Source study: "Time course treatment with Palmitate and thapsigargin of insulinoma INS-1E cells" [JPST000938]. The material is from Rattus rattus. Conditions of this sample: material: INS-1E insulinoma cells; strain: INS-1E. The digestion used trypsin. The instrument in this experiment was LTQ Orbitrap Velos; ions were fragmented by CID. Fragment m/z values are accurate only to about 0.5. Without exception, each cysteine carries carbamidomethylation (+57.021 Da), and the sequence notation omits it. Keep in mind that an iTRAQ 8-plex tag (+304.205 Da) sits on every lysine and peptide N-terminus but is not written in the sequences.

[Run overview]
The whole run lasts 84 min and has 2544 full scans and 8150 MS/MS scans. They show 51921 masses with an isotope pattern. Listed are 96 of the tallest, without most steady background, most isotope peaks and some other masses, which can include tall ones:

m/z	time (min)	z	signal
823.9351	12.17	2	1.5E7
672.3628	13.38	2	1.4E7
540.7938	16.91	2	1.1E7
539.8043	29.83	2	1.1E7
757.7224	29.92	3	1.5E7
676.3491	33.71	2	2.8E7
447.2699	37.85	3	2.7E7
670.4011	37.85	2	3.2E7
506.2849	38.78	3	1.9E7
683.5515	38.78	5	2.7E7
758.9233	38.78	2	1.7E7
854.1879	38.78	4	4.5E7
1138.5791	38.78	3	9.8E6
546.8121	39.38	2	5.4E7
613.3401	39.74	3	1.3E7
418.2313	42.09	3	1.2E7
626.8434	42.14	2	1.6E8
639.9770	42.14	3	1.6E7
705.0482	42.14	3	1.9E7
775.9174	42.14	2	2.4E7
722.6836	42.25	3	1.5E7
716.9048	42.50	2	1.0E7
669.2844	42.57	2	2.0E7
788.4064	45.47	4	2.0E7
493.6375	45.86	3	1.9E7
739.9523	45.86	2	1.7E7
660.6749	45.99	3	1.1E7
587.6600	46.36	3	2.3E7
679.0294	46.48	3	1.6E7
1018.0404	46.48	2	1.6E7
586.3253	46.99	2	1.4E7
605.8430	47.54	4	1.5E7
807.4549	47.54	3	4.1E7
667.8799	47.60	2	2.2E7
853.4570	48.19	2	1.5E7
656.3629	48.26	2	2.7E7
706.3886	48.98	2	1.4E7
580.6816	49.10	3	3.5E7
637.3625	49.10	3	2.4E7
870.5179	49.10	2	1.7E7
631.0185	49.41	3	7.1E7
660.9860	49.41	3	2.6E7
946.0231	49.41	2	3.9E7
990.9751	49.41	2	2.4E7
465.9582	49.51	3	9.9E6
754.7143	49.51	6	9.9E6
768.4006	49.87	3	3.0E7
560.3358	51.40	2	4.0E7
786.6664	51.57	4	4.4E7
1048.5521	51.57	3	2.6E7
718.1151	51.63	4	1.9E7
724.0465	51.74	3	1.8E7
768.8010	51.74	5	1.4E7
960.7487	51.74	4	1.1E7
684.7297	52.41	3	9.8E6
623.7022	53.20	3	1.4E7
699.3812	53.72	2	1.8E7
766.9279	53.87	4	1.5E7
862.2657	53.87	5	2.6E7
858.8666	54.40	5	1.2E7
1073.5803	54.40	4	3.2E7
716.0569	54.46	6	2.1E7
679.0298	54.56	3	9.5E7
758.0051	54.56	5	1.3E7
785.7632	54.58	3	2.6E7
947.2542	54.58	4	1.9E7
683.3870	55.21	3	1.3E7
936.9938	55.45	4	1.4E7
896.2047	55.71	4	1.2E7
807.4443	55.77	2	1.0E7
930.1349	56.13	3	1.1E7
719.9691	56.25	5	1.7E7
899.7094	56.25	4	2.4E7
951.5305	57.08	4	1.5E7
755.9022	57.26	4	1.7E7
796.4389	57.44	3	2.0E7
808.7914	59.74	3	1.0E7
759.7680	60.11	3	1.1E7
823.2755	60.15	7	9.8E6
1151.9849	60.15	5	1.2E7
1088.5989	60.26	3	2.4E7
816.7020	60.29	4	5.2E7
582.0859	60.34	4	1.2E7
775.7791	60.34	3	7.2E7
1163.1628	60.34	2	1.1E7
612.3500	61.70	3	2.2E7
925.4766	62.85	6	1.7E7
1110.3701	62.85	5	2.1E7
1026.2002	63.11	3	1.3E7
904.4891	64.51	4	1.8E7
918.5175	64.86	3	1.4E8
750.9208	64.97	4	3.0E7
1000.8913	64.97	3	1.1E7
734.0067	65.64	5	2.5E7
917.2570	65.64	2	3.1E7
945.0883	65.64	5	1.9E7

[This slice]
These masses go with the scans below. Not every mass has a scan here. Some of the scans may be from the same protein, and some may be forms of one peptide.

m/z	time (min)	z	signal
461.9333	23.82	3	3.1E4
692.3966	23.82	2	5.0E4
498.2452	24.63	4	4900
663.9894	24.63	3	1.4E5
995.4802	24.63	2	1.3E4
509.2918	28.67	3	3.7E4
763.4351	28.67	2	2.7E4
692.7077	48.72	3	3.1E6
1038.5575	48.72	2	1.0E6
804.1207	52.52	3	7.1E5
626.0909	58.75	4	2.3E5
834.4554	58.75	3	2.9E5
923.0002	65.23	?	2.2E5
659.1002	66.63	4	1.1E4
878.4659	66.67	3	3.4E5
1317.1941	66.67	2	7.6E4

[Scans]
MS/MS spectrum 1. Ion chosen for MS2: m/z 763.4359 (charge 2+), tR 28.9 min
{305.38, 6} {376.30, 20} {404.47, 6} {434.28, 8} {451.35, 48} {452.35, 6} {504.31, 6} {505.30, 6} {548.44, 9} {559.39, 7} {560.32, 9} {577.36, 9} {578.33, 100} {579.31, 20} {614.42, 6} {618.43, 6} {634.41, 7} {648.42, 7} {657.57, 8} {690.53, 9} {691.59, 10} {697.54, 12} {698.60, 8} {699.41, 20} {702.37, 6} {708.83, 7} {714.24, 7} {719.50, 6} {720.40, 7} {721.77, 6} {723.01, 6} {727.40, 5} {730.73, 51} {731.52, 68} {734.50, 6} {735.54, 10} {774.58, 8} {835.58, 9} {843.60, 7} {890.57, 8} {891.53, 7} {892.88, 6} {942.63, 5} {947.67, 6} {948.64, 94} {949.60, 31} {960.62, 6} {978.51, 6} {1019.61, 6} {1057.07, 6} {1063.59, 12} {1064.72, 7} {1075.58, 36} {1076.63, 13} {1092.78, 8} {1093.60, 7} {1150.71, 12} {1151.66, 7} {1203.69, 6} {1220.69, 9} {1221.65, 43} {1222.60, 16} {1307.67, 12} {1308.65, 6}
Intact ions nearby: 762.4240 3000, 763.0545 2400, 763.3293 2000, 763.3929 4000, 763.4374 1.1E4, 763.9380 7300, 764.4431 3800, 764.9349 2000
Annotation: 451.35 [y1], 948.64 [y6], 1063.59 [y7], 1150.71 [y8], 376.30 [b1], 578.33 [b3], 774.58 [b5], 960.62 [b7], 1075.58 [b8], 434.28 [y1-NH3], 548.44 [y2-H2O], 648.42 [y3-NH3], 734.50 [y4-H2O], 735.54 [y4-NH3], 560.32 [b3-H2O], 843.60 [b6-H2O], 942.63 [b7-H2O], 452.35 [y1 isotope], 579.31 [b3 isotope], 949.60 [y6 isotope], 1064.72 [y7 isotope], 1076.63 [b8 isotope], 1151.66 [y8 isotope]
Candidates, best first:
1. ASDPVSVDK, 0.99
Source protein: ADNP homeobox 2 (Adnp2, A0ABK0LN30, Rattus norvegicus)

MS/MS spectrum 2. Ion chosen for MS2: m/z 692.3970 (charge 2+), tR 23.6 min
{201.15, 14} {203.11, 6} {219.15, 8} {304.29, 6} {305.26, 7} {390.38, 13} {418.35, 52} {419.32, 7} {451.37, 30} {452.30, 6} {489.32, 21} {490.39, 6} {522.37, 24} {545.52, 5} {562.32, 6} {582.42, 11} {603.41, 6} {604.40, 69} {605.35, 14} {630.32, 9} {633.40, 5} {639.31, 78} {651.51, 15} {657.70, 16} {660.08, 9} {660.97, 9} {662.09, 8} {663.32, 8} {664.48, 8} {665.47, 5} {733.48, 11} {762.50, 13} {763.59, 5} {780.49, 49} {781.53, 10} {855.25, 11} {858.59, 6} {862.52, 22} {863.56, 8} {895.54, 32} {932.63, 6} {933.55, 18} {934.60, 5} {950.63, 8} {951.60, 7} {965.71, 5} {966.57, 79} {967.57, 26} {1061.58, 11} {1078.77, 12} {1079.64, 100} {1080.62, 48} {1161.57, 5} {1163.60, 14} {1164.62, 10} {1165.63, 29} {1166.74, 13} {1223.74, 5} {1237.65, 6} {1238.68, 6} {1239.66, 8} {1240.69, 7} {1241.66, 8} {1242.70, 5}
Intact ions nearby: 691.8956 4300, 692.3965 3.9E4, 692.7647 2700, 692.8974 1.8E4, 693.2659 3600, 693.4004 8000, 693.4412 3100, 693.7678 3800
Annotation: 451.37 [y1], 522.37 [y2], 651.51 [y3], 780.49 [y4], 895.54 [y5], 966.57 [y6], 418.35 [b1], 489.32 [b2], 604.40 [b3], 733.48 [b4], 862.52 [b5], 933.55 [b6], 633.40 [y3-H2O], 762.50 [y4-H2O], 390.38 [a1], 419.32 [b1 isotope], 452.30 [y1 isotope], 490.39 [b2 isotope], 605.35 [b3 isotope], 763.59 [y4-H2O isotope], 781.53 [y4 isotope], 863.56 [b5 isotope], 934.60 [b6 isotope], 967.57 [y6 isotope]
Candidates, best first:
1. IADEEAK, 0.99
Source protein: WD repeat-containing protein 35 (Wdr35, A6N6J5, Rattus norvegicus)

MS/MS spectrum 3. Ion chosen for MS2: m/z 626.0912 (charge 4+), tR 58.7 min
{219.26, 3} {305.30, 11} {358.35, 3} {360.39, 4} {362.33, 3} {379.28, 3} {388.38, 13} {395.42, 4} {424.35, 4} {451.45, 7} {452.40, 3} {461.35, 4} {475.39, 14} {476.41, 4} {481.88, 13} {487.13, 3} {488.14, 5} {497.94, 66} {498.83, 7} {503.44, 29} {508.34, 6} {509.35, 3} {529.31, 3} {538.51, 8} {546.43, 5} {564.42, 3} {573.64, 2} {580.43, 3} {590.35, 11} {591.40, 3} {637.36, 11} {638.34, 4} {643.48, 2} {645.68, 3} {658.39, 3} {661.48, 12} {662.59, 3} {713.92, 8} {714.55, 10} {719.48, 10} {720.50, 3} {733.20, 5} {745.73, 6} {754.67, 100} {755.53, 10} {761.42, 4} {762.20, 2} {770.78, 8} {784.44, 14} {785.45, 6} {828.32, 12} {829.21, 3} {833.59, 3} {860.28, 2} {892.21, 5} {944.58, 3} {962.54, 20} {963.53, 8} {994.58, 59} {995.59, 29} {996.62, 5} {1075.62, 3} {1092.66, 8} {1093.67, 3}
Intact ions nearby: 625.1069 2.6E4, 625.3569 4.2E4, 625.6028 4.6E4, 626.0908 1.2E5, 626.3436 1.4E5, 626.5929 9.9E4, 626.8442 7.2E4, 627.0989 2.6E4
Annotation: 379.28 [y3], 508.34 [y4], 637.36 [y5], 784.44 [y6], 994.58 [y8], 497.94 [y8 2+], 713.92 [y9 2+], 770.78 [y10 2+], 828.32 [y11 2+], 892.21 [y12 2+], 362.33 [b1], 475.39 [b2], 590.35 [b3], 719.48 [b4], 962.54 [b6], 481.88 [b6 2+], 1075.62 [b7], 538.51 [b7 2+], 754.67 [b8 2+], 944.58 [b6-H2O], 476.41 [b2 isotope], 509.35 [y4 isotope], 591.40 [b3 isotope], 638.34 [y5 isotope], 720.50 [b4 isotope], 785.45 [y6 isotope], 963.53 [b6 isotope], 995.59 [y8 isotope]
Candidates, best first:
1. GLDEQDLKPLFEEFGR, 0.99
Source protein: CUGBP, Elav-like family member 6 (Celf6, A0A8I6GE07, Rattus norvegicus)

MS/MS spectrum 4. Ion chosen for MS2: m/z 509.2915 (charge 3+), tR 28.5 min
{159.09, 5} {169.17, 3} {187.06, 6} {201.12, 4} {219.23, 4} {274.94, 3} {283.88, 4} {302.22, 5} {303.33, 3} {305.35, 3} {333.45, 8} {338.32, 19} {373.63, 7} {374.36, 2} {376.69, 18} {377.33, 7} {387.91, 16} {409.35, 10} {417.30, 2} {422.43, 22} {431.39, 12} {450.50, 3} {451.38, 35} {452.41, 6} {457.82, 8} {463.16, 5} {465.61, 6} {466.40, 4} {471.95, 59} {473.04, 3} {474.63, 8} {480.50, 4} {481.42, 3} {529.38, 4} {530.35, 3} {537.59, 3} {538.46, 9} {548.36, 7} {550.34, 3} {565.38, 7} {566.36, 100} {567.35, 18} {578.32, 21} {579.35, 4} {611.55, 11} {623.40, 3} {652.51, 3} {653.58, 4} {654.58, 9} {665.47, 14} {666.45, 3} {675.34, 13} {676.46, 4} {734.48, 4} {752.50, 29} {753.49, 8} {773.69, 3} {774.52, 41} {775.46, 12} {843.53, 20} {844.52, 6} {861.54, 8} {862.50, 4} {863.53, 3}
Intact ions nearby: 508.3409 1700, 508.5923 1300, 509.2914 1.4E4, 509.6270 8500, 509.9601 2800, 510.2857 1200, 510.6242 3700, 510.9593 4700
Same neutral mass as scan 1, in a different charge state and at about the same time. The peaks in common include that scan's b3, b5 and y1.
Annotation: 451.38 [y1], 566.36 [y2], 665.47 [y3], 333.45 [y3 2+], 752.50 [y4], 376.69 [y4 2+], 578.32 [b3], 675.34 [b4], 338.32 [b4 2+], 774.52 [b5], 387.91 [b5 2+], 861.54 [b6], 431.39 [b6 2+], 538.46 [b8 2+], 548.36 [y2-H2O], 843.53 [b6-H2O], 422.43 [b6-H2O 2+], 471.95 [b7-H2O 2+], 550.34 [a3], 452.41 [y1 isotope], 567.35 [y2 isotope], 579.35 [b3 isotope], 666.45 [y3 isotope], 676.46 [b4 isotope], 753.49 [y4 isotope], 775.46 [b5 isotope], 844.52 [b6-H2O isotope], 862.50 [b6 isotope]
Candidates, best first:
1. ASDPVSVDK, 0.99
Source protein: ADNP homeobox 2 (Adnp2, A0ABK0LN30, Rattus norvegicus)

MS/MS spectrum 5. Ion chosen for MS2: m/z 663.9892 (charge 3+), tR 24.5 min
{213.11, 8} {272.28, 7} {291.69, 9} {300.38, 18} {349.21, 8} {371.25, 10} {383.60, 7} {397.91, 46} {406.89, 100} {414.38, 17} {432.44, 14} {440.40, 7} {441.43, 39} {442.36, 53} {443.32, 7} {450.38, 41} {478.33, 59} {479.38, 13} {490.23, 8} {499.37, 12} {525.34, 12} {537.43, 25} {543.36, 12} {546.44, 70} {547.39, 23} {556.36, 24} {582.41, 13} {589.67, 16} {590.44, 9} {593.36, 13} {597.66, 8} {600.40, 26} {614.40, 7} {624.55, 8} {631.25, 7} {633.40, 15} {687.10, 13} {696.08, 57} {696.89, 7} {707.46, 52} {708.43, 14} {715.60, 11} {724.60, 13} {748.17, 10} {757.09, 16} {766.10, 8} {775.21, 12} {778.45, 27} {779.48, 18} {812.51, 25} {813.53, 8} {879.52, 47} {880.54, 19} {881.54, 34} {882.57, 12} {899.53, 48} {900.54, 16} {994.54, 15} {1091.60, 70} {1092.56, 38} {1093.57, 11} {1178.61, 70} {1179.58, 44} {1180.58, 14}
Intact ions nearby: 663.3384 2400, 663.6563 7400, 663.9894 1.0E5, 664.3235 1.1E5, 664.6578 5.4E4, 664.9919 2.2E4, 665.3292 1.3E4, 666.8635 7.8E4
Annotation: 478.33 [y4], 593.36 [y5], 707.46 [y6], 778.45 [y7], 879.52 [y8], 440.40 [y8 2+], 994.54 [y9], 1091.60 [y10], 546.44 [y10 2+], 1178.61 [y11], 696.08 [y13 2+], 724.60 [y14 2+], 775.21 [y15 2+], 442.36 [b1], 543.36 [b2], 272.28 [b2 2+], 600.40 [b3], 349.21 [b4 2+], 812.51 [b5], 406.89 [b5 2+], 899.53 [b6], 450.38 [b6 2+], 556.36 [b8 2+], 757.09 [b12 2+], 537.43 [y10-H2O 2+], 766.10 [y15-H2O 2+], 525.34 [b2-H2O], 582.41 [b3-H2O], 881.54 [b6-H2O], 633.40 [b10-H2O 2+], 414.38 [a1], 443.32 [b1 isotope], 479.38 [y4 isotope], 708.43 [y6 isotope], 813.53 [b5 isotope], 880.54 [y8 isotope], 882.57 [b6-H2O isotope], 900.54 [b6 isotope], 1092.56 [y10 isotope], 1179.58 [y11 isotope]
Candidates, best first:
1. HTGPN[+0.9840]SPDTANDGFVR, 0.99
Source protein: Heterogeneous nuclear ribonucleoprotein H (Hnrnph1, Q8VHV7, Rattus norvegicus) (or a close relative)

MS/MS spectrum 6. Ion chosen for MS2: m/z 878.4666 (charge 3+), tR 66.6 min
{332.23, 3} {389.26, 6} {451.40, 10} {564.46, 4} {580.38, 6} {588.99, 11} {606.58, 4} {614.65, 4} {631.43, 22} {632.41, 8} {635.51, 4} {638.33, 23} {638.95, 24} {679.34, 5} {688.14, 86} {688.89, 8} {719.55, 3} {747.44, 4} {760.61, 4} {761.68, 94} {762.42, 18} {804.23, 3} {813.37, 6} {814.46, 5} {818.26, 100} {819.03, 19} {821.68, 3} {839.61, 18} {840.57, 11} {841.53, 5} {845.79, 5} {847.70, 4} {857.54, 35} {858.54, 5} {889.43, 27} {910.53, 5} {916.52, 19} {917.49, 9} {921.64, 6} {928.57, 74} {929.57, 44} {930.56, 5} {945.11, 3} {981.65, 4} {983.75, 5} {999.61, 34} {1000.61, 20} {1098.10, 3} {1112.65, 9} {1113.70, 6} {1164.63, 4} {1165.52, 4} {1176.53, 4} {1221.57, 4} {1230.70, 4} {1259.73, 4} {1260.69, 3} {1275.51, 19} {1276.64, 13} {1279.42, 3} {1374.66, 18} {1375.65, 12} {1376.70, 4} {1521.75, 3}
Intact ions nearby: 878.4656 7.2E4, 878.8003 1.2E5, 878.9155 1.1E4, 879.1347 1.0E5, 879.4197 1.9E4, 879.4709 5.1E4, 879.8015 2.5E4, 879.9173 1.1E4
Annotation: 389.26 [y3], 631.43 [y5], 760.61 [y6], 857.54 [y7], 928.57 [y8], 999.61 [y9], 1112.65 [y10], 1259.73 [y11], 916.52 [b5], 1176.53 [b7], 588.99 [b7 2+], 638.33 [b8 2+], 1374.66 [b9], 688.14 [b9 2+], 1521.75 [b10], 761.68 [b10 2+], 818.26 [b11 2+], 889.43 [b13 2+], 839.61 [y7-H2O], 910.53 [y8-H2O], 981.65 [y9-H2O], 1164.63 [b18-H2O 2+], 632.41 [y5 isotope], 840.57 [y7-H2O isotope], 858.54 [y7 isotope], 917.49 [b5 isotope], 929.57 [y8 isotope], 1000.61 [y9 isotope], 1113.70 [y10 isotope], 1260.69 [y11 isotope], 1375.65 [b9 isotope]
Candidates, best first:
1. TSEFM[+15.9949]PYVVFIAAPELETLR, 0.99
Source protein: Protein associated with LIN7 2, MAGUK p55 family member (Pals2, B5DFE0, Rattus norvegicus)

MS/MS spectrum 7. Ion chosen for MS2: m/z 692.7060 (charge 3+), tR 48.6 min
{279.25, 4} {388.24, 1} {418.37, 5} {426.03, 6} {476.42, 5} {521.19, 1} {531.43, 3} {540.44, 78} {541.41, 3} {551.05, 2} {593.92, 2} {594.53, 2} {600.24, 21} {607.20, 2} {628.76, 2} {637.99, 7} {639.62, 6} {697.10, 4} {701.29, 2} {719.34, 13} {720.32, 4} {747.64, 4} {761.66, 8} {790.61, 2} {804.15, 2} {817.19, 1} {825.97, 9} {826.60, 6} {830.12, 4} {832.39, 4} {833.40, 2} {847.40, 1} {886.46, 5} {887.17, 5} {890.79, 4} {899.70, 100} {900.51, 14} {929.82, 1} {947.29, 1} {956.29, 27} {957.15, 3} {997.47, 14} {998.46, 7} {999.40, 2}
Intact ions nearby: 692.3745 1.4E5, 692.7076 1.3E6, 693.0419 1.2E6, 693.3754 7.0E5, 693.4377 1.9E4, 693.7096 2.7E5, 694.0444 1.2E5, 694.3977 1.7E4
Annotation: 279.25 [y2], 997.47 [y8], 830.12 [y11 2+], 418.37 [b1], 426.03 [b2 2+], 476.42 [b3 2+], 540.44 [b4 2+], 639.62 [b6 2+], 697.10 [b7 2+], 761.66 [b8 2+], 825.97 [b9 2+], 899.70 [b10 2+], 956.29 [b11 2+], 998.46 [y8 isotope]
Candidates, best first:
1. LKTQPTDEEM[+15.9949]LF, 0.99
Source protein: Acyl-CoA-binding protein (Dbi, P11030, Rattus norvegicus)

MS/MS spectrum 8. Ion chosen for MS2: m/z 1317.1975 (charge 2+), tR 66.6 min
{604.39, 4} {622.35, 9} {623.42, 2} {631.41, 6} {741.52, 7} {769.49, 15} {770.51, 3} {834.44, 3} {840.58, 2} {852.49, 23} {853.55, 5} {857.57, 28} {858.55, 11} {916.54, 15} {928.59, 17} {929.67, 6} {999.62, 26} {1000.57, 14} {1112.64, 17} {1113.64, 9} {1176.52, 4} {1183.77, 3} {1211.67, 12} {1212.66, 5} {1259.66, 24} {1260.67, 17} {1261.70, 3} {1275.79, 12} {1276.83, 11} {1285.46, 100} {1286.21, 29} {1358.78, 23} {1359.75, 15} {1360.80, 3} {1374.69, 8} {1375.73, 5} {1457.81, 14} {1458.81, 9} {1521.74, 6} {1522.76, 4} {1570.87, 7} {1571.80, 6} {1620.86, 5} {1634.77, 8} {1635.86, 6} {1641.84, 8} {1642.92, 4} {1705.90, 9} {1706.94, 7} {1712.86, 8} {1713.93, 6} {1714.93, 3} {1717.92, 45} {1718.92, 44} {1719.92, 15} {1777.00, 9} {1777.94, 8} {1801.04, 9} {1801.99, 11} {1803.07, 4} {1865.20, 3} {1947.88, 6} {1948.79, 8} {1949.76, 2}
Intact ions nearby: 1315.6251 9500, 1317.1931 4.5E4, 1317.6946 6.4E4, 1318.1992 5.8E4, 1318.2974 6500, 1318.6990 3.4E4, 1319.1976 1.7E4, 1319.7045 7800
The same neutral mass as scan 6, in a different charge state and at about the same time. The peaks in common include scan 6's b9, b10, y5, y7, y8, y9, y10 and y11.
Annotation: 631.41 [y5], 857.57 [y7], 928.59 [y8], 999.62 [y9], 1112.64 [y10], 1259.66 [y11], 1358.78 [y12], 1457.81 [y13], 1620.86 [y14], 1717.92 [y15], 1865.20 [y16], 622.35 [b3], 769.49 [b4], 916.54 [b5], 1176.52 [b7], 1275.79 [b8], 1374.69 [b9], 1521.74 [b10], 1634.77 [b11], 1705.90 [b12], 1777.00 [b13], 840.58 [y7-NH3], 604.39 [b3-H2O], 741.52 [a4], 623.42 [b3 isotope], 770.51 [b4 isotope], 858.55 [y7 isotope], 929.67 [y8 isotope], 1000.57 [y9 isotope], 1113.64 [y10 isotope], 1260.67 [y11 isotope], 1276.83 [b8 isotope], 1359.75 [y12 isotope], 1375.73 [b9 isotope], 1458.81 [y13 isotope], 1522.76 [b10 isotope], 1635.86 [b11 isotope], 1706.94 [b12 isotope], 1718.92 [y15 isotope], 1777.94 [b13 isotope]
Candidates, best first:
1. TSEFM[+15.9949]PYVVFIAAPELETLR, 0.99
Source protein: Protein associated with LIN7 2, MAGUK p55 family member (Pals2, B5DFE0, Rattus norvegicus)

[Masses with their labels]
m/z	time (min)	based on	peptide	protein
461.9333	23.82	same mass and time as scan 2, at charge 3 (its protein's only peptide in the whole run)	IADEEAK	Wdr35 (rests on one peptide)
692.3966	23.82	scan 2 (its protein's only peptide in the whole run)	IADEEAK	Wdr35 (rests on one peptide)
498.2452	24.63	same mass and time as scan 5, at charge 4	HTGPN[+0.9840]SPDTANDGFVR	Hnrnph1 (or a close relative)
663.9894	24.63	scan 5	HTGPN[+0.9840]SPDTANDGFVR	Hnrnph1 (or a close relative)
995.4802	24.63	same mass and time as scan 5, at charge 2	HTGPN[+0.9840]SPDTANDGFVR	Hnrnph1 (or a close relative)
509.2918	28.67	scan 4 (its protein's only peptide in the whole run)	ASDPVSVDK	Adnp2 (rests on one peptide)
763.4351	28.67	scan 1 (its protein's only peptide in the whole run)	ASDPVSVDK	Adnp2 (rests on one peptide)
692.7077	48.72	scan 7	LKTQPTDEEM[+15.9949]LF	Dbi
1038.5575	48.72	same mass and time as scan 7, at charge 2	LKTQPTDEEM[+15.9949]LF	Dbi
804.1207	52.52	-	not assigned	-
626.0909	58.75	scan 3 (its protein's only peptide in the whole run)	GLDEQDLKPLFEEFGR	Celf6 (rests on one peptide)
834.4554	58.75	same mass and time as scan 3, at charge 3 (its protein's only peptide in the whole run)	GLDEQDLKPLFEEFGR	Celf6 (rests on one peptide)
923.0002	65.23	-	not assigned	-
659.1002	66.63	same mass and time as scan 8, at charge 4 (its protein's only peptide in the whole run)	TSEFM[+15.9949]PYVVFIAAPELETLR	Pals2 (rests on one peptide)
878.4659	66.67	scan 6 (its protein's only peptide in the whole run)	TSEFM[+15.9949]PYVVFIAAPELETLR	Pals2 (rests on one peptide)
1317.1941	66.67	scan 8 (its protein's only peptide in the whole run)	TSEFM[+15.9949]PYVVFIAAPELETLR	Pals2 (rests on one peptide)